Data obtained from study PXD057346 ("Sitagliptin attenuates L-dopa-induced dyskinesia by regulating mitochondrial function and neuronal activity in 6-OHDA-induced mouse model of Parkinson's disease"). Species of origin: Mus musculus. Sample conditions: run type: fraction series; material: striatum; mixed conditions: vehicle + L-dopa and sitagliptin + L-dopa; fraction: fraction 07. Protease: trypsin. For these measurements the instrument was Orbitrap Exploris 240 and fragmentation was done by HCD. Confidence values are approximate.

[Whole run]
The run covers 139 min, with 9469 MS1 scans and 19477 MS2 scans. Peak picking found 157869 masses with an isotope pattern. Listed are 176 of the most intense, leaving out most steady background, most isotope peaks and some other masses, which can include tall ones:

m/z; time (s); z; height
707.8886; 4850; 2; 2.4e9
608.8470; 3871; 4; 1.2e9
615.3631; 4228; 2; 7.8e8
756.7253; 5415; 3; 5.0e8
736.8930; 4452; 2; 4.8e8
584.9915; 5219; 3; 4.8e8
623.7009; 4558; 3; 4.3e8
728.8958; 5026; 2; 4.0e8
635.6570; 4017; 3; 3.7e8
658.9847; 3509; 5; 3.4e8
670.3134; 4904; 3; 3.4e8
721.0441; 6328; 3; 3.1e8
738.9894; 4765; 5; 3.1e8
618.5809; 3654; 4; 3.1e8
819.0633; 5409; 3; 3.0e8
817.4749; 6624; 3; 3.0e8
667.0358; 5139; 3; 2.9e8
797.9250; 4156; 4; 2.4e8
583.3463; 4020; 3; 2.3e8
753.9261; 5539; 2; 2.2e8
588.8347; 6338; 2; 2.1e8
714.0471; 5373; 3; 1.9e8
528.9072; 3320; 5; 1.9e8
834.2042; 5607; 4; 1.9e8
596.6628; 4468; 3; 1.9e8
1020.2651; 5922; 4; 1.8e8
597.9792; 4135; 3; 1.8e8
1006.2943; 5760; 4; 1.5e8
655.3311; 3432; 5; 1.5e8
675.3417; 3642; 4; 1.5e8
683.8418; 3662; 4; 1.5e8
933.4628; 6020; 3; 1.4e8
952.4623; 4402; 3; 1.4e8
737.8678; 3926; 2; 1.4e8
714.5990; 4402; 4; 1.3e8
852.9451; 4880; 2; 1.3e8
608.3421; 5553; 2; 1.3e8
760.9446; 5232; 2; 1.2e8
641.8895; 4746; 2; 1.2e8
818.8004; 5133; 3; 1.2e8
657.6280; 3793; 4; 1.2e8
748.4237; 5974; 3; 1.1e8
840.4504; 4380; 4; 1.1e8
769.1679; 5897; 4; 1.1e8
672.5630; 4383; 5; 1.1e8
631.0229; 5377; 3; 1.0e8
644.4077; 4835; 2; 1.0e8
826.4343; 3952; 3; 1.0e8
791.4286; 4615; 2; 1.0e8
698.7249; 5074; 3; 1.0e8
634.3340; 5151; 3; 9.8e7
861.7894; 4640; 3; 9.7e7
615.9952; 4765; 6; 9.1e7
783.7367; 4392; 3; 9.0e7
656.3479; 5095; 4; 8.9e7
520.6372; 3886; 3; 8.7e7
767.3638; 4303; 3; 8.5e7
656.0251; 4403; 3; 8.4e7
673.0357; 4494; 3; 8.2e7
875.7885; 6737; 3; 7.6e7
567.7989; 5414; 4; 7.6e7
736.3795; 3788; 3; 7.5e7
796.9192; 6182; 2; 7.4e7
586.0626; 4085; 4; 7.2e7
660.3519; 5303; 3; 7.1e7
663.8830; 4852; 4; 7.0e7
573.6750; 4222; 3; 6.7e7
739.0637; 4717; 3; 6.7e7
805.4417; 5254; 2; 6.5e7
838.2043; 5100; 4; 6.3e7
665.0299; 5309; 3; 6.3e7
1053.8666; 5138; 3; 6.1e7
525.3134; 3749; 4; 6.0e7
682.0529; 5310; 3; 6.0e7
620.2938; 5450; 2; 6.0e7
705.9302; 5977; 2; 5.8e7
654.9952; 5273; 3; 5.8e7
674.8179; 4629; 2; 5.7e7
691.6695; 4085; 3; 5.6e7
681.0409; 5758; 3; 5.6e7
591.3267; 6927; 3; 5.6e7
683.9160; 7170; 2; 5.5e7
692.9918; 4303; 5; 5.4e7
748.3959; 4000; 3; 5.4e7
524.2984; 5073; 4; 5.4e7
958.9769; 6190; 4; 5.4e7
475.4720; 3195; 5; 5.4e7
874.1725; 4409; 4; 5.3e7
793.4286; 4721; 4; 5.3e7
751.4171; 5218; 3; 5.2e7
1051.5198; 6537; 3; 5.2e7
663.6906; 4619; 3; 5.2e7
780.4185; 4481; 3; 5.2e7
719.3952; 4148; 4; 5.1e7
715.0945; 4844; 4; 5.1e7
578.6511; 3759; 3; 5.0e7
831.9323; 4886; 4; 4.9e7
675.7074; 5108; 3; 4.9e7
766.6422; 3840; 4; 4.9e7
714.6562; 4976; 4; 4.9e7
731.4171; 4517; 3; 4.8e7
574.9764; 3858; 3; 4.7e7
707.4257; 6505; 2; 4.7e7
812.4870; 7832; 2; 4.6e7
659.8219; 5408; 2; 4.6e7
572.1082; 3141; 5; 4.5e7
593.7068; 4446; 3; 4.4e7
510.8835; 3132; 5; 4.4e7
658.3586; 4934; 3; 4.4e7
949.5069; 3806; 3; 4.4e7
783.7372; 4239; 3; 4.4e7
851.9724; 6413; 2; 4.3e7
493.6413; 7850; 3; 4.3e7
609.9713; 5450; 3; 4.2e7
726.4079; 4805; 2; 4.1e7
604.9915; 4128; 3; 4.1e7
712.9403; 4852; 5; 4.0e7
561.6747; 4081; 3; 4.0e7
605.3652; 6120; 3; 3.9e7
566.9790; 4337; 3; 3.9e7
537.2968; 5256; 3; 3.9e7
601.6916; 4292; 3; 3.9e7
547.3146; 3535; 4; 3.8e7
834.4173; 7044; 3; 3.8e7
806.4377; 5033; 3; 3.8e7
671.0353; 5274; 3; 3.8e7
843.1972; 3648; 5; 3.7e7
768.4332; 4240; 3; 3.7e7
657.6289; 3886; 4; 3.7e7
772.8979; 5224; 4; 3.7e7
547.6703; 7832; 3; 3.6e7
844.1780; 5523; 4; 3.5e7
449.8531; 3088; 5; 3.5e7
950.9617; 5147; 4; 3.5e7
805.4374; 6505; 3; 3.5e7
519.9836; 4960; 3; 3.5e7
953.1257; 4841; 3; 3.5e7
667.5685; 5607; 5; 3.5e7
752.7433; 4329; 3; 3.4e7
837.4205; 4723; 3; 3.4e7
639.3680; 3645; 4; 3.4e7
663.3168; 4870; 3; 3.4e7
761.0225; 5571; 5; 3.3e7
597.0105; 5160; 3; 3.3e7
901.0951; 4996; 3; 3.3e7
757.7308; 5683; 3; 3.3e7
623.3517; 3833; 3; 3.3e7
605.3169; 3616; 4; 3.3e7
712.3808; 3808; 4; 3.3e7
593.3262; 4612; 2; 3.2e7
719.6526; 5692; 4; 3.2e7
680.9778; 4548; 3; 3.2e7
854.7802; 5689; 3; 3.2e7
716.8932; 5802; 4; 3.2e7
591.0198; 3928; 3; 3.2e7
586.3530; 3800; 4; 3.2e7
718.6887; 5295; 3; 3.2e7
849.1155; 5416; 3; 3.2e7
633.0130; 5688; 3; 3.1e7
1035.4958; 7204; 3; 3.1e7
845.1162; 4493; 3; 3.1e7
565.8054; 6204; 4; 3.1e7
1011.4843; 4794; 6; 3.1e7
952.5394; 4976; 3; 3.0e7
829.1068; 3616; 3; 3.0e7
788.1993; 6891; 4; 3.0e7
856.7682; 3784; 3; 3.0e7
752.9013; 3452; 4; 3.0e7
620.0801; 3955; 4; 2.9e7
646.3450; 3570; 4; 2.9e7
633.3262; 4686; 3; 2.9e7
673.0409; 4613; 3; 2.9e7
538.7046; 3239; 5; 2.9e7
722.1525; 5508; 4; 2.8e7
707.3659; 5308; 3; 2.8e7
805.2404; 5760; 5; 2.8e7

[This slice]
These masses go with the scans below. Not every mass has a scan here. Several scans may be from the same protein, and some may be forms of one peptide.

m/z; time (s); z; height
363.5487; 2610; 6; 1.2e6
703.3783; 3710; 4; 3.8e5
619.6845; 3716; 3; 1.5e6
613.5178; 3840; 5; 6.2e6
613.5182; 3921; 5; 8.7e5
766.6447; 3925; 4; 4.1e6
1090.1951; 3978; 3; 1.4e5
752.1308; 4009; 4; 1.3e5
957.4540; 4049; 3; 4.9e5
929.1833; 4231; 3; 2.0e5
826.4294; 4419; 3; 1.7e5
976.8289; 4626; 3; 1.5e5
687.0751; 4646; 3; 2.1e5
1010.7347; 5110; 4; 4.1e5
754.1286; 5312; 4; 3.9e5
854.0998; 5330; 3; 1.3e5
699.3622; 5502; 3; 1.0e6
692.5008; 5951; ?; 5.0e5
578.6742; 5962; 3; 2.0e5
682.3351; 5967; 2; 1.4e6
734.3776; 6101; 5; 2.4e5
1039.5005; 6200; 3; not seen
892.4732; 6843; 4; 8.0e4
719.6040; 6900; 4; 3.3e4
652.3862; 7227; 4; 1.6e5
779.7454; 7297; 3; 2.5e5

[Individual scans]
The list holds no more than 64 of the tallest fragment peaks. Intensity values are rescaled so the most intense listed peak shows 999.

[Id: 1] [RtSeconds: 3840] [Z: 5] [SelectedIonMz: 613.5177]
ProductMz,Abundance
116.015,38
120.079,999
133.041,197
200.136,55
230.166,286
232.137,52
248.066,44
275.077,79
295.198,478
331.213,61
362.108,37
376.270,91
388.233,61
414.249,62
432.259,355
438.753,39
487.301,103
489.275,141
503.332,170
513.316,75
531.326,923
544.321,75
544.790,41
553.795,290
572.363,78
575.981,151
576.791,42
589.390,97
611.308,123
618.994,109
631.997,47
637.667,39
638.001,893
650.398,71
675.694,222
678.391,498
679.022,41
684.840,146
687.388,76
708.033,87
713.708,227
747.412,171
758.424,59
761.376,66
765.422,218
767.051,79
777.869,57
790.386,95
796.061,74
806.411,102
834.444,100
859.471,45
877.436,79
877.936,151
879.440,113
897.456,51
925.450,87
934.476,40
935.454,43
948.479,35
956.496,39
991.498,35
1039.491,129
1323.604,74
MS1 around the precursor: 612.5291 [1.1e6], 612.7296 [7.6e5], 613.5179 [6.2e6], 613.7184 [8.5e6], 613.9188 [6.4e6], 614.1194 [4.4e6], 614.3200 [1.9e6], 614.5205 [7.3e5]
Annotated peaks: F immonium at 120.079, C(cam) immonium at 133.041, tag ion at 230.166, SC[Carbamidomethyl] internal at 248.066, C[Carbamidomethyl]N internal at 275.077, y3++ at 295.198, b1 at 331.213, SC[Carbamidomethyl]N internal at 362.108, y1 at 376.270, y5++ at 388.233, b2-H2O at 414.249, b2 at 432.259, y6++ at 438.753, EK[TMT6plex] internal at 487.301, y7++ at 489.275, a3 at 503.332, b3-H2O at 513.316, b3 at 531.326, GEK[TMT6plex] internal at 544.321, y8-H2O++ at 544.790, y8++ at 553.795, y3-NH3 at 572.363, y11+++ at 575.981, y3 at 589.390, y9++ at 611.308, y12+++ at 618.994, y13+++ at 638.001, a4 at 650.398, y14+++ at 675.694, b4 at 678.391, y10++ at 684.840, y4-NH3 at 687.388, y15+++ at 713.708, b5-H2O at 747.412, y5-NH3 at 758.424, b5 at 765.422, y16+++ at 767.051, y17+++ at 796.061, y6-NH3 at 859.471, a6 at 897.456, b6 at 925.450, y13++ at 956.496, b7 at 1039.491
Ranking: {"[TMT6plex]-TTVFSC[Carbamidomethyl]NLGEK[TMT6plex]FDETTADGRK[TMT6plex]": "99%"}
From: Fatty acid-binding protein 5 (Fabp5, Q05816)

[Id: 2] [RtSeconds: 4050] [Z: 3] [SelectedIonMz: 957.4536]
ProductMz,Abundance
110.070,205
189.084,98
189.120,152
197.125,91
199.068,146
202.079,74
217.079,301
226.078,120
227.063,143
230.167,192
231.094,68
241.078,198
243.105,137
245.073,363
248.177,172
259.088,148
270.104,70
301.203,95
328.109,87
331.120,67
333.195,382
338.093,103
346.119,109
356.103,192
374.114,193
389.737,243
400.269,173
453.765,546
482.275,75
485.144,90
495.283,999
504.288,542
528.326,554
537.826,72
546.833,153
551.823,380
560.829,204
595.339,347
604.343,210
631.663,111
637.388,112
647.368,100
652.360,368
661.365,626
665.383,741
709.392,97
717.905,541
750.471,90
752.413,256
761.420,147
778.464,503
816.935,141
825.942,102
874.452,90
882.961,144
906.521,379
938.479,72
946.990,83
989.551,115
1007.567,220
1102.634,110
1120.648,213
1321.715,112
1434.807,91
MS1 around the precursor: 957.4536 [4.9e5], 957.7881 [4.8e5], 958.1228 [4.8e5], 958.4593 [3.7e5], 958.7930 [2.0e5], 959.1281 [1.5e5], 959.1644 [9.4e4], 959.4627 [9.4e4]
Annotated peaks: H immonium at 110.070, SE-CO internal at 189.084, y2 at 189.120, SE-H2O internal at 199.068, SN internal at 202.079, SE internal at 217.079, ED-H2O internal at 227.063, tag ion at 230.167, EE-CO internal at 231.094, EE-H2O internal at 241.078, NQ internal at 243.105, ED internal at 245.073, EE internal at 259.088, b1 at 301.203, SEE-H2O internal at 328.109, SEN internal at 331.120, b4++ at 333.195, SEE internal at 346.119, EED-H2O internal at 356.103, EED internal at 374.114, b5++ at 389.737, b2 at 400.269, b6++ at 453.765, b7-H2O++ at 495.283, b7++ at 504.288, b3 at 528.326, b8-H2O++ at 551.823, b8++ at 560.829, b9-H2O++ at 595.339, b9++ at 604.343, a4 at 637.388, b4-H2O at 647.368, b10-H2O++ at 652.360, b10++ at 661.365, b4 at 665.383, b11-NH3++ at 709.392, b11++ at 717.905, a5 at 750.471, b12-H2O++ at 752.413, b12++ at 761.420, b5 at 778.464, b13-H2O++ at 816.935, b13++ at 825.942, b14-NH3++ at 874.452, b14++ at 882.961, b6 at 906.521, b15-NH3++ at 938.479, b15++ at 946.990, b7-H2O at 989.551, b7 at 1007.567, b8-H2O at 1102.634, b8 at 1120.648, b10 at 1321.715, b11 at 1434.807
Ranking: {"[TMT6plex]-AVQHLQTISNLSENQASEEEDELG": "99%"}
From: Protein phosphatase 1 regulatory subunit 1B (Ppp1r1b, Q60829)

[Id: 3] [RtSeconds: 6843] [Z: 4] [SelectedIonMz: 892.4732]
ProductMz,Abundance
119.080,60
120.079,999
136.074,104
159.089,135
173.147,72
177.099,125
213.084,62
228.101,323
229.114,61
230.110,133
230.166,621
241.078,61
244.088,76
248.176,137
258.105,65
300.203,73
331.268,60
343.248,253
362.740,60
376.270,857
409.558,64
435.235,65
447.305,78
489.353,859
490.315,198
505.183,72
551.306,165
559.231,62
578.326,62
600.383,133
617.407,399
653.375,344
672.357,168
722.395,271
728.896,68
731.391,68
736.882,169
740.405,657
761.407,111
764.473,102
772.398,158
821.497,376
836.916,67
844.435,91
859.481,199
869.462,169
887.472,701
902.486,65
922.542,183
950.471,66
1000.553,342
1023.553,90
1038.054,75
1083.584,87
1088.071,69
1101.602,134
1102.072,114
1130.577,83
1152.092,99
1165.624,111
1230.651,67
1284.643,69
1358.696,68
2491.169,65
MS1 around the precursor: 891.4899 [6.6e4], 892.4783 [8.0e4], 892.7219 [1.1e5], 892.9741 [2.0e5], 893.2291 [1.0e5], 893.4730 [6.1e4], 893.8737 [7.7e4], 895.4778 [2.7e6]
Annotated peaks: F immonium at 120.079, Y immonium at 136.074, W immonium at 159.089, TQ internal at 230.110, tag ion at 230.166, NE internal at 244.088, QE internal at 258.105, b1 at 343.248, y1 at 376.270, y2 at 489.353, b2 at 490.315, y3-NH3 at 600.383, y3 at 617.407, b3 at 653.375, b4-H2O at 722.395, b4 at 740.405, y4 at 764.473, y5 at 821.497, a5 at 859.481, b5-H2O at 869.462, b5 at 887.472, y6 at 922.542, b6 at 1000.553, b7-H2O at 1083.584, b7 at 1101.602, b15++ at 1152.092, y8 at 1165.624, b9 at 1358.696
Ranking: {"[TMT6plex]-IFYSFLTQEGNWK[TMT6plex]ETVNETGFQLK[TMT6plex]": "99%"}
From: Sorting nexin-4 (Snx4, Q91YJ2)

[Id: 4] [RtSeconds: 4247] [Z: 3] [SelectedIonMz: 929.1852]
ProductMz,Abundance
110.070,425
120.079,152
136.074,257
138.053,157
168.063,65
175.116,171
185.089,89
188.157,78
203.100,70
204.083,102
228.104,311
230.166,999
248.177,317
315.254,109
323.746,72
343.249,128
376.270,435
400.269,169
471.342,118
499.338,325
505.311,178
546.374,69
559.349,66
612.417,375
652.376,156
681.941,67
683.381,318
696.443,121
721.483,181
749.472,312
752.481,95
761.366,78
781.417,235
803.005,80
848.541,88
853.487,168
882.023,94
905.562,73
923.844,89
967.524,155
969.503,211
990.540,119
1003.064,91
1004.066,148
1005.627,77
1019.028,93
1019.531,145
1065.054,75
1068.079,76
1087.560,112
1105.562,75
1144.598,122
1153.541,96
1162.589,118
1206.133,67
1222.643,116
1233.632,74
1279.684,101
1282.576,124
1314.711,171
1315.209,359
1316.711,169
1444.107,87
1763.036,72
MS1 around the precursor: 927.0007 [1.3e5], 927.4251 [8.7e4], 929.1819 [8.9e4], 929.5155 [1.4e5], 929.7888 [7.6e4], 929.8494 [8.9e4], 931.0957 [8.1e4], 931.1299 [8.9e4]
Annotated peaks: H immonium at 110.070, F immonium at 120.079, tag ion at 230.166, a1 at 315.254, b1 at 343.249, y1 at 376.270, b2 at 400.269, a3 at 471.342, b3 at 499.338, y2 at 505.311, b4 at 612.417, y3 at 652.376, a5 at 721.483, b5 at 749.472, b10++ at 752.481, y4 at 781.417, b6 at 848.541, b7 at 905.562, y12++ at 969.503, b14++ at 1003.064, y13++ at 1019.028, y13++ 13C at 1019.531, y14++ at 1087.560, y7 at 1153.541, y8 at 1282.576
Ranking: {"[TMT6plex]-LGVLHVGQK[TMT6plex]LEEQDEFEK[TMT6plex]": "99%"}
From: Phosphatidylinositol-3-phosphatase SAC1 (Sacm1l, Q9EP69)

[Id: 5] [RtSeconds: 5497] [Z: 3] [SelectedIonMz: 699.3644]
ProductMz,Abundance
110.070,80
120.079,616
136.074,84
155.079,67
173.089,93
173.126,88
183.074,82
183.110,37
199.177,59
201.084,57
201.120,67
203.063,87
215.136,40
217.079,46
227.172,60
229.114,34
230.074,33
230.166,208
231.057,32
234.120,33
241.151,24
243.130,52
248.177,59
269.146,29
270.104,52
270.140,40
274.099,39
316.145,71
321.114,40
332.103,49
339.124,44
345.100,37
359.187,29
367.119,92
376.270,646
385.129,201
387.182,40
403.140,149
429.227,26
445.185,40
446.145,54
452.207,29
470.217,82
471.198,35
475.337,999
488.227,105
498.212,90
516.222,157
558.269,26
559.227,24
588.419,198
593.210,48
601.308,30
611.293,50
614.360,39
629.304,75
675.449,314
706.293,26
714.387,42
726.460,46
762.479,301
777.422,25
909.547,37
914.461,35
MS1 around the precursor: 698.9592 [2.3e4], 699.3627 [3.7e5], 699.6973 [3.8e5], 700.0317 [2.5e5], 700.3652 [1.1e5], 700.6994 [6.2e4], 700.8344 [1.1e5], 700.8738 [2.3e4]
Annotated peaks: F immonium at 120.079, a2 at 173.089, SI-CO internal at 173.126, b2-H2O at 183.074, SI-H2O internal at 183.110, II-CO internal at 199.177, b2 at 201.084, SI internal at 201.120, SD internal at 203.063, LT internal at 215.136, TD internal at 217.079, II internal at 227.172, DI internal at 229.114, DN internal at 230.074, tag ion at 230.166, DD internal at 231.057, b3-H2O at 270.104, ASD internal at 274.099, SDI internal at 316.145, TDD internal at 332.103, DDN internal at 345.100, y1 at 376.270, b4-H2O at 385.129, ASDI internal at 387.182, b4 at 403.140, SDII internal at 429.227, LTDD internal at 445.185, TDDN internal at 446.145, y2 at 475.337, a5 at 488.227, b5-H2O at 498.212, b5 at 516.222, y3 at 588.419, a6 at 601.308, b6-H2O at 611.293, b6 at 629.304, y4 at 675.449, y5 at 762.479, y6 at 909.547
Ranking: {"EASDIILTDDNFSSIVK[TMT6plex]": "99%"}
From: Plasma membrane calcium-transporting ATPase 2 (Atp2b2, Q9R0K7)

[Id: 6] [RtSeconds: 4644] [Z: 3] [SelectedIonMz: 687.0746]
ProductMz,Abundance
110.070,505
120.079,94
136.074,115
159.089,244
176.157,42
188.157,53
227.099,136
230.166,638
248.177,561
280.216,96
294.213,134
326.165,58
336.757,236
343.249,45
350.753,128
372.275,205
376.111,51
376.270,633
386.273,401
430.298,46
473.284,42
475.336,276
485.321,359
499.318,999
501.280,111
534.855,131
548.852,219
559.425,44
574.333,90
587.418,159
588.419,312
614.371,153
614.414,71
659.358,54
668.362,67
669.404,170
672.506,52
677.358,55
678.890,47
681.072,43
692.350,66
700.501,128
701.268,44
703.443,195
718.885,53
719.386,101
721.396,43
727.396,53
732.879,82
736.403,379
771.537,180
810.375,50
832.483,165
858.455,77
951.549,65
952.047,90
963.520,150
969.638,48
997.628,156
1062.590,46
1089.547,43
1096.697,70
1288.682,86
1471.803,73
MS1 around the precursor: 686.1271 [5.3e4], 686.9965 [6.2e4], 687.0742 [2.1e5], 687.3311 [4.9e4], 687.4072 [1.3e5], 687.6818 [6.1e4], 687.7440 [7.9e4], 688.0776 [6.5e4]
Annotated peaks: PE internal at 227.099, tag ion at 230.166, b1++ at 294.213, PEV internal at 326.165, b2++ at 350.753, MED internal at 376.111, y1 at 376.270, b3++ at 386.273, y2 at 475.336, b5++ at 499.318, b6++ at 548.852, a1 at 559.425, b1 at 587.418, y3 at 588.419, b7++ at 614.371, a2 at 672.506, b8++ at 678.890, parent-H2O+++ at 681.072, b2 at 700.501, PEVMED internal at 701.268, y4 at 703.443, b9-H2O++ at 727.396, b9++ at 736.403, b3 at 771.537, y5 at 832.483, y6 at 963.520, a5 at 969.638, b5 at 997.628, y7 at 1062.590, b6 at 1096.697, y9 at 1288.682, b9 at 1471.803
Ranking: {"[TMT6plex]-K[TMT6plex]LAPEVMEDLVK[TMT6plex]": "99%"}
From: Visinin-like protein 1 (Vsnl1, P62761)

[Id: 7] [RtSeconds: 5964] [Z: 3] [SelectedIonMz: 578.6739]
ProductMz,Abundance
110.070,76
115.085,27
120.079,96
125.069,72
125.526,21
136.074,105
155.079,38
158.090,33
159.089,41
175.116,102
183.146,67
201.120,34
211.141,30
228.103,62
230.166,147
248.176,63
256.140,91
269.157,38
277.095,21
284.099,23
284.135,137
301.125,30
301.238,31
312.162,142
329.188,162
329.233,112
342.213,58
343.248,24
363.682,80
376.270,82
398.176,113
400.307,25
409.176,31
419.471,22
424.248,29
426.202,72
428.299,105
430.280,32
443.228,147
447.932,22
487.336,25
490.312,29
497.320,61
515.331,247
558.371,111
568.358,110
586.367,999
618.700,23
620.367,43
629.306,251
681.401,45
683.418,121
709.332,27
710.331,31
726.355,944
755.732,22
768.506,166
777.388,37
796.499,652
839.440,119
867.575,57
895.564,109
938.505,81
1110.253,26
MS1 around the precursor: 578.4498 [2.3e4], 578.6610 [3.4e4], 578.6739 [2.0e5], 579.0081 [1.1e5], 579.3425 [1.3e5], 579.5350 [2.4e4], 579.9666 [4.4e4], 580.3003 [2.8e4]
Annotated peaks: PG internal at 155.079, y1-NH3 at 158.090, W immonium at 159.089, y1 at 175.116, PL-CO internal at 183.146, PL internal at 211.141, tag ion at 230.166, PW-CO internal at 256.140, PW internal at 284.135, WN internal at 301.125, a1 at 301.238, y3-NH3 at 312.162, y3 at 329.188, b1 at 329.233, y6++ at 363.682, PWN internal at 398.176, a2 at 400.307, y4-NH3 at 426.202, b2 at 428.299, y4 at 443.228, a3 at 487.336, b3-H2O at 497.320, b3 at 515.331, a4 at 558.371, b4-H2O at 568.358, b4 at 586.367, y5 at 629.306, b5 at 683.418, y6-NH3 at 709.332, y6 at 726.355, a6 at 768.506, b6 at 796.499, y7 at 839.440, a7 at 867.575, b7 at 895.564, y8 at 938.505
Ranking: {"[TMT6plex]-VVSAPLVLPWNPGR": "99%"}
From: Leucine rich repeat protein 2, neuronal (Lrrn2, Q6PHP6)

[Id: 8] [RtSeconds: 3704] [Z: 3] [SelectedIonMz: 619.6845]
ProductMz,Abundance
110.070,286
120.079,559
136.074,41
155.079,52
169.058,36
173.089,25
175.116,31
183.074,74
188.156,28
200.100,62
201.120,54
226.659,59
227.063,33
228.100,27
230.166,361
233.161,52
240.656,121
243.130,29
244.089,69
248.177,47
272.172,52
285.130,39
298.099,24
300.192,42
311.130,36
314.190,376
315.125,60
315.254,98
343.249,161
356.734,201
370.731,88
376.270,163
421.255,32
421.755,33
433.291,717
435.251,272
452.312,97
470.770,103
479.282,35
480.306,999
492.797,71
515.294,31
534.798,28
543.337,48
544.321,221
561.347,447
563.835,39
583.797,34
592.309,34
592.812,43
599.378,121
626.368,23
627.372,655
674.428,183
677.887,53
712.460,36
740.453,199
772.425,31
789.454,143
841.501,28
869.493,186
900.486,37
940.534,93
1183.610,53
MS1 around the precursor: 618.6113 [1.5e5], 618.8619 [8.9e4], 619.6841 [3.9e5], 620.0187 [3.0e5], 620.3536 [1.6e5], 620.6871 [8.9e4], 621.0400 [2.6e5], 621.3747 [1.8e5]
Annotated peaks: H immonium at 110.070, F immonium at 120.079, AQ internal at 200.100, tag ion at 230.166, b2++ at 240.656, IE internal at 243.130, QD internal at 244.089, HF internal at 285.130, b3++ at 314.190, AQD internal at 315.125, a1 at 315.254, b1 at 343.249, b4++ at 370.731, y1 at 376.270, y2 at 433.291, b5++ at 435.251, a2 at 452.312, b6++ at 470.770, b2 at 480.306, b7++ at 534.798, y3-H2O at 543.337, y3-NH3 at 544.321, y3 at 561.347, b8-NH3++ at 583.797, b8++ at 592.309, b8++ 13C at 592.812, a3 at 599.378, b3 at 627.372, y4 at 674.428, a4 at 712.460, b4 at 740.453, y5-NH3 at 772.425, y5 at 789.454, a5 at 841.501, b5 at 869.493, y6-NH3 at 900.486, b6 at 940.534, b8 at 1183.610
Ranking: {"[TMT6plex]-IHFIEAQDLQGK[TMT6plex]": "99%"}
From: Extended synaptotagmin-2 (Esyt2, Q3TZZ7)

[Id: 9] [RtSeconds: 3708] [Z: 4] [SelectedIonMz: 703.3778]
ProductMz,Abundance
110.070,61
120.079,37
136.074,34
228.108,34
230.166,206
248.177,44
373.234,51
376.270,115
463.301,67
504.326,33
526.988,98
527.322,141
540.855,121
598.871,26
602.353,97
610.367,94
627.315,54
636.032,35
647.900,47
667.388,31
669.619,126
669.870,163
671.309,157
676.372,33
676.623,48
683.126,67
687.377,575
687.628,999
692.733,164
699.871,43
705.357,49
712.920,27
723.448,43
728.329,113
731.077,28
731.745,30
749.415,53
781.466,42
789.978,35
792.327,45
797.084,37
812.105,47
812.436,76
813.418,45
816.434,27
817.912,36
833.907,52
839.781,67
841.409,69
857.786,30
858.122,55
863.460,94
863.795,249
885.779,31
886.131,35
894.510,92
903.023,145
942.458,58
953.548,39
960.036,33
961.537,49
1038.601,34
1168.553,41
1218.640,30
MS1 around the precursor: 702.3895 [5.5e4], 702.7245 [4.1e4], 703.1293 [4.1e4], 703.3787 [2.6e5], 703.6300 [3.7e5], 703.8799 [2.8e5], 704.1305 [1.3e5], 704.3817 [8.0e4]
Annotated peaks: F immonium at 120.079, tag ion at 230.166, y1 at 376.270, y2 at 463.301, y9+++ at 526.988, y9+++ 13C at 527.322, y5++ at 540.855, y11+++ at 602.353, y3 at 610.367, y12+++ at 636.032, y7++ at 647.900, b4-CH4SO at 671.309, parent-CH4SO++++ at 687.377, parent-CH4SO++++ 13C at 687.628, y14+++ at 692.733, y4 at 723.448, b5-CH4SO at 728.329, y15+++ at 731.077, y9-NH3++ at 781.466, y9++ at 789.978, b5 at 792.327, y17+++ at 812.105, y17+++ 13C at 812.436, b6-CH4SO at 841.409, y11-NH3++ at 894.510, y11++ at 903.023, b7-CH4SO at 942.458, y12++ at 953.548, y14++ at 1038.601, b9-CH4SO at 1168.553
Ranking: {"[TMT6plex]-M[Oxidation]NEDGLTPEQRVDK[TMT6plex]IFSK[TMT6plex]": "99%"}
From: Visinin-like protein 1 (Vsnl1, P62761)

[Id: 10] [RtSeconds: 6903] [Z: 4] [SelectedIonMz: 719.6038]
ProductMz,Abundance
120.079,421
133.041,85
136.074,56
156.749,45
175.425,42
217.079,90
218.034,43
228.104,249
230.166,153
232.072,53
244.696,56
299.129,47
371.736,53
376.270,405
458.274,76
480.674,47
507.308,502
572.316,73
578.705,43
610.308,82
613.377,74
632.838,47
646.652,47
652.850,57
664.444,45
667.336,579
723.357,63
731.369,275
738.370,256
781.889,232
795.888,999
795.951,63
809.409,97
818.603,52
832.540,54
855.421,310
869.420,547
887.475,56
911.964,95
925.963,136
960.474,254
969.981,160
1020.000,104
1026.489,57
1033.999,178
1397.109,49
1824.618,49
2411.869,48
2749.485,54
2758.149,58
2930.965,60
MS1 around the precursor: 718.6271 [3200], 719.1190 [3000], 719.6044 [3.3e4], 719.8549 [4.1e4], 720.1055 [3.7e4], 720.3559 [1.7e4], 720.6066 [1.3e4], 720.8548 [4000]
Annotated peaks: F immonium at 120.079, C(cam) immonium at 133.041, SE internal at 217.079, tag ion at 230.166, AC[Carbamidomethyl] internal at 232.072, y1 at 376.270, b2 at 458.274, y2 at 507.308, b3 at 572.316, b8++ at 610.308, y3 at 667.336, b10++ at 731.369, y4 at 738.370, b11++ at 795.888, y5 at 809.409, b12++ at 869.420, b13++ at 925.963, b14-H2O++ at 960.474, y15-H2O++ at 1026.489, b15++ at 1033.999
Ranking: {"[TMT6plex]-LDNFSQREIEEFLSEAAC[Carbamidomethyl]MK[TMT6plex]": "99%"}
From: Tyrosine-protein kinase Mer (Mertk, Q60805)

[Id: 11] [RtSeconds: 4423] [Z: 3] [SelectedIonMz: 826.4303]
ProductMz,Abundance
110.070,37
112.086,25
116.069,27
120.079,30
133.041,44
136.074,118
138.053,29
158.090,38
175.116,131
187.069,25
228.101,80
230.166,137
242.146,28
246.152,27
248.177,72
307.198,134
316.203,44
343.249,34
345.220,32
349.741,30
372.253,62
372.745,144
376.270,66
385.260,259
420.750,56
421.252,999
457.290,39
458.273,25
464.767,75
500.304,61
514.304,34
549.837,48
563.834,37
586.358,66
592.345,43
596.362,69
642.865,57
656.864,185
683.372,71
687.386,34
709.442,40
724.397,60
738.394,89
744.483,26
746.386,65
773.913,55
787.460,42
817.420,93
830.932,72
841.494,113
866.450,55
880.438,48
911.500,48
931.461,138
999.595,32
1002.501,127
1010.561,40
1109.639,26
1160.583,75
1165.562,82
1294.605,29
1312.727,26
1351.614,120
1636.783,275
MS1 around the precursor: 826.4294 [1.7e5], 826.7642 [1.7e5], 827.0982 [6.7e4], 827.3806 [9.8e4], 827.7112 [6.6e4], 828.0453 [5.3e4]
Annotated peaks: R-NH3 immonium at 112.086, C(cam) immonium at 133.041, Y immonium at 136.074, y1-NH3 at 158.090, y1 at 175.116, GE internal at 187.069, tag ion at 230.166, LQ internal at 242.146, y2 at 246.152, b3++ at 307.198, b1 at 343.249, y3 at 345.220, b5++ at 421.252, b2 at 457.290, b6++ at 464.767, b7++ at 514.304, b8++ at 563.834, y5 at 586.358, b9++ at 592.345, b3-NH3 at 596.362, b10++ at 656.864, b4-NH3 at 709.442, b11++ at 738.394, y6 at 746.386, b12++ at 773.913, y7 at 817.420, b13++ at 830.932, b5 at 841.494, b14++ at 866.450, b6-NH3 at 911.500, y8 at 931.461, y9 at 1002.501, b7-NH3 at 1010.561, b8-NH3 at 1109.639, y10 at 1165.562, y11 at 1294.605, b10 at 1312.727, y12 at 1351.614, y15 at 1636.783
Ranking: {"[TMT6plex]-LNRLN[Deamidated]SVVGEYANAC[Carbamidomethyl]LQVAR": "98%"}
From: Isoamyl acetate-hydrolyzing esterase 1 homolog (Iah1, Q9DB29)

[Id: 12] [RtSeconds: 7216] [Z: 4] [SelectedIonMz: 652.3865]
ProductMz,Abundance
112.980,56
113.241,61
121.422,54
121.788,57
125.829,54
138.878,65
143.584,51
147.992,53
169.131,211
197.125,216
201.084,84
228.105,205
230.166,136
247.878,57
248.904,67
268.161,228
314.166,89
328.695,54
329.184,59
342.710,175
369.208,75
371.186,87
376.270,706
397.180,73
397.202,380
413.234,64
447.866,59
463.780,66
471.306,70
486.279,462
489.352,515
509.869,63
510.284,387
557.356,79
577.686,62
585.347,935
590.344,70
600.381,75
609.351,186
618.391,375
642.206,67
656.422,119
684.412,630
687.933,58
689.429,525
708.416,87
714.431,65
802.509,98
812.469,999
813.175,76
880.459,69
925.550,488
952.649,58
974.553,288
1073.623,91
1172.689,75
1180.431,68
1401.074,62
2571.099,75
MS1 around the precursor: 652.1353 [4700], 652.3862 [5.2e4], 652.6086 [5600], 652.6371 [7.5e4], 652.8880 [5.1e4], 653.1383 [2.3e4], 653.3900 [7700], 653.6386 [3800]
Annotated peaks: PV-CO internal at 169.131, PV internal at 197.125, AE internal at 201.084, tag ion at 230.166, PVA internal at 268.161, AEI internal at 314.166, VVGD internal at 371.186, y1 at 376.270, PVAE internal at 397.202, VAEI internal at 413.234, b3 at 486.279, y2 at 489.352, PVAEI internal at 510.284, b4 at 585.347, y3-H2O at 600.381, PVAEIV internal at 609.351, y3 at 618.391, a5 at 656.422, b5 at 684.412, y4 at 689.429, y5 at 802.509, b6 at 812.469, b7 at 925.550, y7 at 974.553, y8 at 1073.623, y9 at 1172.689
Ranking: {"[TMT6plex]-AGQVVQIPVAEIVVGDIAQ[Deamidated]IK[TMT6plex]": "99%"}
From: Plasma membrane calcium-transporting ATPase 2 (Atp2b2, Q9R0K7)

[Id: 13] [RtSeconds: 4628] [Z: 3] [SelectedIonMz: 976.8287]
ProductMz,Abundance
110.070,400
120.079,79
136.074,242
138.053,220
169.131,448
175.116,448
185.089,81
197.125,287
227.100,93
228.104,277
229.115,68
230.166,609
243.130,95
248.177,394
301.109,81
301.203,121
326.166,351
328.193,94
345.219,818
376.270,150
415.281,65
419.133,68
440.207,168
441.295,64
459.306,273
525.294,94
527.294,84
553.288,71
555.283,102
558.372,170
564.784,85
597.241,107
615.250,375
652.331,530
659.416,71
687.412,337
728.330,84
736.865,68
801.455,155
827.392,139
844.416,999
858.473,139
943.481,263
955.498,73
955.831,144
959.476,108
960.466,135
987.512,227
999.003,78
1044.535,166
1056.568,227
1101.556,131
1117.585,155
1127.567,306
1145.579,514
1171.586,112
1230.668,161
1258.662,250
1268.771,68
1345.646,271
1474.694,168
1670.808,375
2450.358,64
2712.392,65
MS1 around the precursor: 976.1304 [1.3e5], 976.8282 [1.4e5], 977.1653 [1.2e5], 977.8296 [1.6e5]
Annotated peaks: PV-CO internal at 169.131, y1 at 175.116, PV internal at 197.125, VE internal at 229.115, tag ion at 230.166, ENG internal at 301.109, PVE internal at 326.166, y3-NH3 at 328.193, y3 at 345.219, ESSD internal at 419.133, b2-H2O at 441.295, b2 at 459.306, b3 at 558.372, b9-NH3++ at 564.784, PVESSD internal at 615.250, a4 at 659.416, b4 at 687.412, b5 at 801.455, y7-NH3 at 827.392, y7 at 844.416, b6 at 858.473, y8 at 943.481, b7 at 987.512, b8 at 1044.535, y9 at 1056.568, a9 at 1117.585, b9-H2O at 1127.567, b9 at 1145.579, y10 at 1171.586, a10 at 1230.668, b10 at 1258.662, y12 at 1345.646, y13 at 1474.694, y15 at 1670.808
Ranking: {"TK[TMT6plex]VENGEGTIPVESSDIVPTWDGIR": "99%"}
From: Double-stranded RNA-specific adenosine deaminase (Adar, Q99MU3)

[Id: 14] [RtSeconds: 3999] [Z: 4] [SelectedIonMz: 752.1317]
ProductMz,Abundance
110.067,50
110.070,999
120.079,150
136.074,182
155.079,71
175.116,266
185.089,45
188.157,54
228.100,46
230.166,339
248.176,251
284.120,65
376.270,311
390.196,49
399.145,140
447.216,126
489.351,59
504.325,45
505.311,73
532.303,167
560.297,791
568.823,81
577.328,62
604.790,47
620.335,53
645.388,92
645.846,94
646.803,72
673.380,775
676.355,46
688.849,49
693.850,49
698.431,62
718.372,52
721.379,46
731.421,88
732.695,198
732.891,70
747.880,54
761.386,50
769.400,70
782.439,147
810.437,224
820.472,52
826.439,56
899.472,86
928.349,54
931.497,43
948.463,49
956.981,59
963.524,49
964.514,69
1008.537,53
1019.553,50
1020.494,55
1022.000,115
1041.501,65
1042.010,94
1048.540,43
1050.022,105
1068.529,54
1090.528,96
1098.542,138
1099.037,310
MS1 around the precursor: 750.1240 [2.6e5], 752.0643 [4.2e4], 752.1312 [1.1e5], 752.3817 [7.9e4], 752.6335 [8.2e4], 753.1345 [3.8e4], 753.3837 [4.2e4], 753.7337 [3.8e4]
Annotated peaks: H immonium at 110.070, F immonium at 120.079, PG internal at 155.079, y1 at 175.116, tag ion at 230.166, PGE internal at 284.120, b1 at 390.196, PGED internal at 399.145, b2 at 447.216, a3 at 532.303, b3 at 560.297, b9++ at 604.790, a4 at 645.388, b4 at 673.380, y16+++ at 732.695, parent-NH3++++ at 747.880, y10++ at 769.400, a5 at 782.439, b5 at 810.437, y12++ at 899.472, y13-NH3++ at 948.463, y13++ at 956.981, b7 at 964.514, y15-NH3++ at 1041.501, y15-NH3++ 13C at 1042.010, y15++ at 1050.022, y16++ at 1098.542, y16++ 13C at 1099.037
Ranking: {"[TMT6plex]-C[Carbamidomethyl]GIIHPGEDFLC[Carbamidomethyl]LEGK[TMT6plex]EFNRR": "99%"}
From: Plasma membrane calcium-transporting ATPase 2 (Atp2b2, Q9R0K7)

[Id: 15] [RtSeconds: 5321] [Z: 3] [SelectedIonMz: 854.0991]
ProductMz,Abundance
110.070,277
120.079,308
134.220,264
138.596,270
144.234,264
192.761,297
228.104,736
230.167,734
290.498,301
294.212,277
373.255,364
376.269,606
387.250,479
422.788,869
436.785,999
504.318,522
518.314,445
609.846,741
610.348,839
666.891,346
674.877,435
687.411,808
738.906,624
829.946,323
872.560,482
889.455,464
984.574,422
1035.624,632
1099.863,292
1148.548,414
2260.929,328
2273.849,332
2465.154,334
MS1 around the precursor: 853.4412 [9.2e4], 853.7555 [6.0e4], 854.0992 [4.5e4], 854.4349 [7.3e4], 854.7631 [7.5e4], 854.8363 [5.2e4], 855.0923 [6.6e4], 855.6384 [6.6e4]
Annotated peaks: F immonium at 120.079, tag ion at 230.167, b1++ at 294.212, b2++ at 387.250, b3++ at 436.785, b4++ at 518.314, b6++ at 610.348, b7++ at 674.877, b8++ at 738.906, b3 at 872.560, y7-CH4SO at 889.455, b4 at 1035.624, y9-CH4SO at 1148.548
Ranking: {"[TMT6plex]-K[TMT6plex]WVYPSEQMFWNAM[Oxidation]LR": "50%", "[TMT6plex]-K[TMT6plex]WVYPSEQM[Oxidation]FWNAMLR": "40%"}
Too few site-determining ions to place the modification firmly.
From: Holocytochrome c-type synthase (Hccs, P53702)

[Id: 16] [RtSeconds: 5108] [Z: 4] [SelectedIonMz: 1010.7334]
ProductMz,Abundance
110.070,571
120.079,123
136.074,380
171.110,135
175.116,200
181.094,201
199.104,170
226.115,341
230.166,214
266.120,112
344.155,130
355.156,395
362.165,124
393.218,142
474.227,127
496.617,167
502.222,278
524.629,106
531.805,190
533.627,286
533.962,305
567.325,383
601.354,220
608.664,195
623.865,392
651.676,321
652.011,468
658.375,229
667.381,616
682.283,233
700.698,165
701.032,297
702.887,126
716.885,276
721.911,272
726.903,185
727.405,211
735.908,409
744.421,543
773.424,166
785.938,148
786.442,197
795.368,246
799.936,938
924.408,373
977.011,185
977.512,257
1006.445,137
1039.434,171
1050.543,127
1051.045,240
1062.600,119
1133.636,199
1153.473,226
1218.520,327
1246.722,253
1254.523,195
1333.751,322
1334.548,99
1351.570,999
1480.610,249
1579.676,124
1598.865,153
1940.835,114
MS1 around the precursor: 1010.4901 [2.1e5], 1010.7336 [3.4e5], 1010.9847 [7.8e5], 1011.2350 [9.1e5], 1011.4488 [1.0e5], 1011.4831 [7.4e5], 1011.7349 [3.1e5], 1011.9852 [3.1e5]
Annotated peaks: H immonium at 110.070, F immonium at 120.079, Y immonium at 136.074, PT-CO internal at 171.110, y1 at 175.116, PT-H2O internal at 181.094, PT internal at 199.104, QP internal at 226.115, tag ion at 230.166, HQ internal at 266.120, PTY-H2O internal at 344.155, PQE internal at 355.156, PTY internal at 362.165, y3 at 393.218, PQEF internal at 502.222, b5++ at 531.805, b10+++ at 533.627, b10+++ 13C at 533.962, b6++ at 567.325, b12+++ at 608.664, b7++ at 623.865, b13+++ at 651.676, b13+++ 13C at 652.011, b8-H2O++ at 658.375, b8++ at 667.381, y5 at 682.283, b14+++ at 700.698, b14+++ 13C at 701.032, b9-H2O++ at 726.903, b9-H2O++ 13C at 727.405, b9++ at 735.908, y6 at 795.368, b10++ at 799.936, y7 at 924.408, b13++ at 977.011, b13++ 13C at 977.512, y8 at 1039.434, b14++ at 1050.543, b14++ 13C at 1051.045, b5 at 1062.600, b6 at 1133.636, y9 at 1153.473, b7 at 1246.722, y10 at 1254.523, b8 at 1333.751, y11-NH3 at 1334.548, y11 at 1351.570, y12 at 1480.610, y13 at 1579.676, b10 at 1598.865, y16 at 1940.835
Ranking: {"[TMT6plex]-K[TMT6plex]LC[Carbamidomethyl]MAALSHQPQEFPTYVEPTNDEIC[Carbamidomethyl]EAFR": "99%"}
From: Vitamin D-binding protein (Gc, P21614)

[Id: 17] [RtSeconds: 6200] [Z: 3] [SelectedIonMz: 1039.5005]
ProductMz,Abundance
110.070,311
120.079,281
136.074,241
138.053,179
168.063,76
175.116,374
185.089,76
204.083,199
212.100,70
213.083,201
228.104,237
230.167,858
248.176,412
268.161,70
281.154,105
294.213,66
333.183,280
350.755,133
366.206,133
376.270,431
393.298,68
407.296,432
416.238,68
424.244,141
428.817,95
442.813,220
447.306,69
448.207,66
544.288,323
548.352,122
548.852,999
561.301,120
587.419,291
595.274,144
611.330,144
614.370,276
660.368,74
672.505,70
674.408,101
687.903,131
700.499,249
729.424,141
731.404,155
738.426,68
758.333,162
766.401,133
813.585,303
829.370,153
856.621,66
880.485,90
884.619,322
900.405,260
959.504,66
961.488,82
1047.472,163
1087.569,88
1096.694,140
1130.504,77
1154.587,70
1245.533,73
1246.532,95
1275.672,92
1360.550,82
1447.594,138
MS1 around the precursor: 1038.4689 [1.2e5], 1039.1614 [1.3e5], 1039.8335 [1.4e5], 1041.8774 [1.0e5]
Annotated peaks: F immonium at 120.079, Y immonium at 136.074, y1 at 175.116, PD-CO internal at 185.089, PD internal at 213.083, tag ion at 230.167, b1++ at 294.213, y3 at 333.183, b2++ at 350.755, b3++ at 407.296, b4++ at 442.813, y4 at 448.207, b6++ at 548.852, b1 at 587.419, y5 at 595.274, b7++ at 614.370, a2 at 672.505, b8++ at 687.903, b2 at 700.499, b9-H2O++ at 729.424, b9++ at 738.426, y6 at 758.333, b3 at 813.585, y7 at 829.370, a4 at 856.621, b4 at 884.619, y8 at 900.405, b13++ at 961.488, y9 at 1047.472, b6 at 1096.694, y10-CH4SO at 1130.504, y11-CH4SO at 1245.533, y11-CH4SO 13C at 1246.532, y12-CH4SO at 1360.550, y13-CH4SO at 1447.594
Ranking: {"[TMT6plex]-K[TMT6plex]ILAPDMFTESDDM[Oxidation]FAAYFDSAR as its M+1 isotope": "99%"}
From: Serine/threonine-protein kinase PRP4 homolog (Prp4k, Q61136)

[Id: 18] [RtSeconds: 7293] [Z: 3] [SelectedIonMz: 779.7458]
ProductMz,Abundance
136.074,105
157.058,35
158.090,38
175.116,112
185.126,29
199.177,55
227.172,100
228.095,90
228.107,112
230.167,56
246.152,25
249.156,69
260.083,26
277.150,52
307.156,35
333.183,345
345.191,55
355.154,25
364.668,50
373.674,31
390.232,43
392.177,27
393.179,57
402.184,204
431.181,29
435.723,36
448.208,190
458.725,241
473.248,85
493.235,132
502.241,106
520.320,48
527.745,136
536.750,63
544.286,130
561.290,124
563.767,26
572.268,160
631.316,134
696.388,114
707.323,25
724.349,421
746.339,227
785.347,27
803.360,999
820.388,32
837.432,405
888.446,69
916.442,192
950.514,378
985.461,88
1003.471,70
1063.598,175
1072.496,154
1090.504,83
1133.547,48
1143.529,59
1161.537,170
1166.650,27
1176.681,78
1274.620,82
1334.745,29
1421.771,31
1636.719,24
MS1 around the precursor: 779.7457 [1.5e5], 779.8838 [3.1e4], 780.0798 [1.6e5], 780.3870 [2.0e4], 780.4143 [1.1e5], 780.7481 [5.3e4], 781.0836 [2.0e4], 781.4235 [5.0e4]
Annotated peaks: Y immonium at 136.074, y1-NH3 at 158.090, y1 at 175.116, AL internal at 185.126, LL-CO internal at 199.177, LL internal at 227.172, tag ion at 230.167, y2 at 246.152, LY-CO internal at 249.156, SDG internal at 260.083, LY internal at 277.150, y3 at 333.183, b1 at 345.191, ILY internal at 390.232, YLD internal at 392.177, y4-NH3 at 431.181, y4 at 448.208, b2 at 473.248, b3 at 544.286, y5 at 561.290, b4 at 631.316, y6-NH3 at 707.323, y6 at 724.349, b5 at 746.339, b6-H2O at 785.347, b6 at 803.360, y7 at 837.432, a7 at 888.446, b7 at 916.442, y8 at 950.514, b8-H2O at 985.461, b8 at 1003.471, y9 at 1063.598, b9-H2O at 1072.496, b9 at 1090.504, a10 at 1133.547, b10-H2O at 1143.529, b10 at 1161.537, y10 at 1176.681, b11 at 1274.620, y12 at 1334.745, y13 at 1421.771
Ranking: {"[TMT6plex]-DQASDGLSSALLILYLDSAR": "99%"}
From: Extended synaptotagmin-2 (Esyt2, Q3TZZ7)

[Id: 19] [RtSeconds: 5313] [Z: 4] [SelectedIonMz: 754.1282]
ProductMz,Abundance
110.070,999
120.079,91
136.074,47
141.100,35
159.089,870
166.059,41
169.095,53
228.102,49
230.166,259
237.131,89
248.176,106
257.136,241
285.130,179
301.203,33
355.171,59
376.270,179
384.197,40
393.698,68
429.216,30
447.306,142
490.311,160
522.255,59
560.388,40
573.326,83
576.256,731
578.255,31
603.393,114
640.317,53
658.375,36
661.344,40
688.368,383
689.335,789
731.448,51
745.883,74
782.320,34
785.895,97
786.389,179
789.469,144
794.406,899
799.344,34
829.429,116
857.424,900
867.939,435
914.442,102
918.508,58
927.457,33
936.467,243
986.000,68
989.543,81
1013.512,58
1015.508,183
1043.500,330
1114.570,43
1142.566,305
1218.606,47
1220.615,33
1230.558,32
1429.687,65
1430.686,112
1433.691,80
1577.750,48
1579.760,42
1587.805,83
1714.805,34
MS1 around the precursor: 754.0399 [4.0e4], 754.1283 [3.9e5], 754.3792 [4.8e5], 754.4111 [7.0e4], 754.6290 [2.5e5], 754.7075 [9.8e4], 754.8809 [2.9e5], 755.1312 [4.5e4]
Annotated peaks: H immonium at 110.070, F immonium at 120.079, PA-CO internal at 141.100, W immonium at 159.089, PA internal at 169.095, tag ion at 230.166, VH internal at 237.131, HF-CO internal at 257.136, HF internal at 285.130, b1 at 301.203, PAW internal at 355.171, y1 at 376.270, VHF internal at 384.197, y2 at 490.311, y7++ at 573.326, b3 at 576.256, y3 at 603.393, b9++ at 640.317, a4 at 661.344, y9++ at 688.368, b4 at 689.335, y10++ at 745.883, y11-NH3++ at 785.895, b5 at 786.389, y4 at 789.469, y11++ at 794.406, a6 at 829.429, b6 at 857.424, y12++ at 867.939, y5 at 918.508, y13-H2O++ at 927.457, y13++ at 936.467, y14++ at 986.000, y6 at 989.543, a7 at 1015.508, b7 at 1043.500, a8 at 1114.570, b8 at 1142.566, y11 at 1587.805
Ranking: {"[TMT6plex]-AC[Carbamidomethyl]DLPAWVHFPDTERAEWLNK[TMT6plex]": "99%"}
From: Extended synaptotagmin-2 (Esyt2, Q3TZZ7)

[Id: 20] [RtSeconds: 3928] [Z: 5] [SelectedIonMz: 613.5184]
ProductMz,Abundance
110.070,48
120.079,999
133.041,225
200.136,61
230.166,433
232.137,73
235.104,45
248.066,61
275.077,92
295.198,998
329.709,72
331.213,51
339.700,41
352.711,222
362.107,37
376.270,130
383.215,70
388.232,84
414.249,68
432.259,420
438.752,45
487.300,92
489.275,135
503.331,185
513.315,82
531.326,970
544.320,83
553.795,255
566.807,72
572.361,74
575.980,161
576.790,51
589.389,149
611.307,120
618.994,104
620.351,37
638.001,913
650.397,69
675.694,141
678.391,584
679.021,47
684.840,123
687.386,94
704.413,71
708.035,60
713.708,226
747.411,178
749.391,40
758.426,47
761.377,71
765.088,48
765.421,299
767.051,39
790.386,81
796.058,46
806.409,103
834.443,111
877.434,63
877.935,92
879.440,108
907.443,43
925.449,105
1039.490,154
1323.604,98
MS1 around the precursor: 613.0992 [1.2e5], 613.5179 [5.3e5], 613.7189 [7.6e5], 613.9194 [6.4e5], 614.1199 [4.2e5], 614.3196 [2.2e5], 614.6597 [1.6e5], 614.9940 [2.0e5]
Same precursor as scan 1. Recurring here: scan 1's y10++, y11+++, y12+++, y13+++, y14+++, y15+++, y16+++ and y17+++.
Annotated peaks: F immonium at 120.079, C(cam) immonium at 133.041, tag ion at 230.166, FS internal at 235.104, SC[Carbamidomethyl] internal at 248.066, C[Carbamidomethyl]N internal at 275.077, y3++ at 295.198, b1 at 331.213, y4++ at 352.711, SC[Carbamidomethyl]N internal at 362.107, y1 at 376.270, y5++ at 388.232, b2-H2O at 414.249, b2 at 432.259, y6++ at 438.752, EK[TMT6plex] internal at 487.300, y7++ at 489.275, a3 at 503.331, b3-H2O at 513.315, b3 at 531.326, GEK[TMT6plex] internal at 544.320, y8++ at 553.795, y3-NH3 at 572.361, y11+++ at 575.980, y3 at 589.389, y9++ at 611.307, y12+++ at 618.994, K[TMT6plex]FD internal at 620.351, y13+++ at 638.001, a4 at 650.397, y14+++ at 675.694, b4 at 678.391, y10++ at 684.840, y4-NH3 at 687.386, y4 at 704.413, y15+++ at 713.708, b5-H2O at 747.411, EK[TMT6plex]FD internal at 749.391, y5-NH3 at 758.426, b5 at 765.421, y16+++ at 767.051, y17+++ at 796.058, b6-H2O at 907.443, b6 at 925.449, b7 at 1039.490
Ranking: {"[TMT6plex]-TTVFSC[Carbamidomethyl]NLGEK[TMT6plex]FDETTADGRK[TMT6plex]": "99%"}
From: Fatty acid-binding protein 5 (Fabp5, Q05816)

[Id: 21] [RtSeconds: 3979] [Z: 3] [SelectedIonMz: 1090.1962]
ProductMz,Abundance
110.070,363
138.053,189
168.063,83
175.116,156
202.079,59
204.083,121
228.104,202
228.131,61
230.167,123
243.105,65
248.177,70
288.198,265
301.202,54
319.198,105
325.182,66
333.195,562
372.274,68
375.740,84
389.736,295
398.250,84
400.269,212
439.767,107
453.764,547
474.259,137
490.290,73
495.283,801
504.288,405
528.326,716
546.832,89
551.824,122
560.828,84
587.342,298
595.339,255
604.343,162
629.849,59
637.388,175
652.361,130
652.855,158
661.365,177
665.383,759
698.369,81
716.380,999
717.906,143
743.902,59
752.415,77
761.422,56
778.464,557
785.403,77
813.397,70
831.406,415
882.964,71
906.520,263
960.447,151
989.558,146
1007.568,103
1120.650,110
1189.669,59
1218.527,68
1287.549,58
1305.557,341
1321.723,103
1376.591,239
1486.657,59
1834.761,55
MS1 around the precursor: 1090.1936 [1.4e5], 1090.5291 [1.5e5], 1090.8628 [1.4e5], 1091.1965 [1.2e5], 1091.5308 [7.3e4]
Relative to scan 2, this peptide measures about 398.23 Da heavier. The peaks in common include scan 2's b8, b8++, b9++, b10, b10++, b11++, b12++ and b14++. Shifted by that mass: scan 2's y2 to 587.342 (y5 here).
Annotated peaks: H immonium at 110.070, y1 at 175.116, SN internal at 202.079, VQ internal at 228.131, tag ion at 230.167, NQ internal at 243.105, y2 at 288.198, b1 at 301.202, b4++ at 333.195, a2 at 372.274, b5++ at 389.736, b2 at 400.269, b6++ at 453.764, y4 at 474.259, b7-H2O++ at 495.283, b7++ at 504.288, b3 at 528.326, b8-H2O++ at 551.824, b8++ at 560.828, y5 at 587.342, b9-H2O++ at 595.339, b9++ at 604.343, a4 at 637.388, b10-H2O++ at 652.361, b10-NH3++ at 652.855, b10++ at 661.365, b4 at 665.383, y6-H2O at 698.369, y6 at 716.380, b11++ at 717.906, b12-H2O++ at 752.415, b12++ at 761.422, b5 at 778.464, y7-H2O at 813.397, y7 at 831.406, b14++ at 882.964, b6 at 906.520, y8 at 960.447, b7-H2O at 989.558, b7 at 1007.568, b8 at 1120.650, b9-H2O at 1189.669, y10 at 1218.527, y11-H2O at 1287.549, y11 at 1305.557, b10 at 1321.723, y12 at 1376.591, y16 at 1834.761
Ranking: {"[TMT6plex]-AVQHLQTISNLSENQASEEEDELGELR": "99%"}
From: Protein phosphatase 1 regulatory subunit 1B (Ppp1r1b, Q60829)

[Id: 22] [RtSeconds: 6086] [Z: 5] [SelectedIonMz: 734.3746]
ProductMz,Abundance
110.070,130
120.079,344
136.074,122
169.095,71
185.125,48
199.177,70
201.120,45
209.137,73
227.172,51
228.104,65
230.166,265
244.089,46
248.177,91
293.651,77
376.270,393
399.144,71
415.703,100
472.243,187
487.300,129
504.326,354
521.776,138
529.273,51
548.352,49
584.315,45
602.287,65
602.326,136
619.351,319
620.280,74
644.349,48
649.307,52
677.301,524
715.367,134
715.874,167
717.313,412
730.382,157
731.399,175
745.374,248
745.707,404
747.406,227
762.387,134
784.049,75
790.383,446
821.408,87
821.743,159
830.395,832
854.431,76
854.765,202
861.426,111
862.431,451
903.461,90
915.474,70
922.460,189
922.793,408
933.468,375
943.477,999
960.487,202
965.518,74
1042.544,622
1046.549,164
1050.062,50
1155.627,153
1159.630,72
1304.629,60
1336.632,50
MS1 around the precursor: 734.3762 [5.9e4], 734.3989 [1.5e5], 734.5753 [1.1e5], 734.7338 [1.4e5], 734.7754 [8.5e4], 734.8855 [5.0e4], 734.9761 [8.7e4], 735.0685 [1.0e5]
Annotated peaks: F immonium at 120.079, Y immonium at 136.074, tag ion at 230.166, y1 at 376.270, y2-H2O at 487.300, b3 at 620.280, a4 at 649.307, b4 at 677.301, y4 at 731.399, y16+++ at 745.374, y16+++ 13C at 745.707, a5 at 762.387, b5 at 790.383, y18+++ at 821.408, y18+++ 13C at 821.743, y19+++ at 854.431, y19+++ 13C at 854.765, y12++ at 861.426, y20+++ at 903.461, y21+++ at 922.460, y21+++ 13C at 922.793, b7 at 960.487
Ranking: {"[TMT6plex]-TEC[Carbamidomethyl]GLLGFVLDLRQDYEPVRSQMPEEK[TMT6plex]": "90%"}
From: Plasma membrane calcium-transporting ATPase 2 (Atp2b2, Q9R0K7)

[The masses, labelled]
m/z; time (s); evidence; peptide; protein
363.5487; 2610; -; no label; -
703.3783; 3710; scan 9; [TMT6plex]-M[Oxidation]NEDGLTPEQRVDK[TMT6plex]IFSK[TMT6plex]; Vsnl1
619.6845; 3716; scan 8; [TMT6plex]-IHFIEAQDLQGK[TMT6plex]; Esyt2
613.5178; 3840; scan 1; [TMT6plex]-TTVFSC[Carbamidomethyl]NLGEK[TMT6plex]FDETTADGRK[TMT6plex]; Fabp5
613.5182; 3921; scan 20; [TMT6plex]-TTVFSC[Carbamidomethyl]NLGEK[TMT6plex]FDETTADGRK[TMT6plex]; Fabp5
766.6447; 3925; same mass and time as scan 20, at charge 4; [TMT6plex]-TTVFSC[Carbamidomethyl]NLGEK[TMT6plex]FDETTADGRK[TMT6plex]; Fabp5
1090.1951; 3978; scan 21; [TMT6plex]-AVQHLQTISNLSENQASEEEDELGELR; Ppp1r1b
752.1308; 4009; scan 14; [TMT6plex]-C[Carbamidomethyl]GIIHPGEDFLC[Carbamidomethyl]LEGK[TMT6plex]EFNRR; Atp2b2
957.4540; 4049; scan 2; [TMT6plex]-AVQHLQTISNLSENQASEEEDELG; Ppp1r1b
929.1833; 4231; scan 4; [TMT6plex]-LGVLHVGQK[TMT6plex]LEEQDEFEK[TMT6plex]; Sacm1l
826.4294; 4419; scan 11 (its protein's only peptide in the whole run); [TMT6plex]-LNRLN[Deamidated]SVVGEYANAC[Carbamidomethyl]LQVAR; Iah1 (rests on one peptide)
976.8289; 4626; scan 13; TK[TMT6plex]VENGEGTIPVESSDIVPTWDGIR; Adar
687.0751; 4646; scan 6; [TMT6plex]-K[TMT6plex]LAPEVMEDLVK[TMT6plex]; Vsnl1
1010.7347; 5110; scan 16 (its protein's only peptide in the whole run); [TMT6plex]-K[TMT6plex]LC[Carbamidomethyl]MAALSHQPQEFPTYVEPTNDEIC[Carbamidomethyl]EAFR; Gc (rests on one peptide)
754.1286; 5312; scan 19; [TMT6plex]-AC[Carbamidomethyl]DLPAWVHFPDTERAEWLNK[TMT6plex]; Esyt2
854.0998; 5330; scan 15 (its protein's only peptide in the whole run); [TMT6plex]-K[TMT6plex]WVYPSEQMFWNAM[Oxidation]LR (site uncertain); Hccs (rests on one peptide)
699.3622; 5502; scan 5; EASDIILTDDNFSSIVK[TMT6plex]; Atp2b2
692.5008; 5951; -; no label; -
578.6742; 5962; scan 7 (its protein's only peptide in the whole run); [TMT6plex]-VVSAPLVLPWNPGR; Lrrn2 (rests on one peptide)
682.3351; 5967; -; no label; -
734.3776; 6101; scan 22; [TMT6plex]-TEC[Carbamidomethyl]GLLGFVLDLRQDYEPVRSQMPEEK[TMT6plex]; Atp2b2
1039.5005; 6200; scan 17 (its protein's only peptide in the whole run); [TMT6plex]-K[TMT6plex]ILAPDMFTESDDM[Oxidation]FAAYFDSAR as its M+1 isotope; Prp4k (rests on one peptide)
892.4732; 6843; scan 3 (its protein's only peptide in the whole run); [TMT6plex]-IFYSFLTQEGNWK[TMT6plex]ETVNETGFQLK[TMT6plex]; Snx4 (rests on one peptide)
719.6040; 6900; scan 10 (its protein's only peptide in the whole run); [TMT6plex]-LDNFSQREIEEFLSEAAC[Carbamidomethyl]MK[TMT6plex]; Mertk (rests on one peptide)
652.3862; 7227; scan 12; [TMT6plex]-AGQVVQIPVAEIVVGDIAQ[Deamidated]IK[TMT6plex]; Atp2b2
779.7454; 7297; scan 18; [TMT6plex]-DQASDGLSSALLILYLDSAR; Esyt2

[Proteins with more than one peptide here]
- Scans 2 and 21: 2 peptides of Protein phosphatase 1 regulatory subunit 1B (Ppp1r1b, Q60829). These scans cover residues 81-107 of its 194 residues.
- Scans 5, 12, 14 and 22: 4 peptides of Plasma membrane calcium-transporting ATPase 2 (Atp2b2, Q9R0K7). These scans cover residues 197-217, 524-550, 700-720 and 802-818 of its 1198 residues.
- Scans 6 and 9: 2 peptides of Visinin-like protein 1 (Vsnl1, P62761). These scans cover residues 7-18 and 140-157 of its 191 residues.
- Scans 8, 18 and 19: 3 peptides of Extended synaptotagmin-2 (Esyt2, Q3TZZ7). These scans cover residues 104-124, 313-324 and 451-470 of its 845 residues.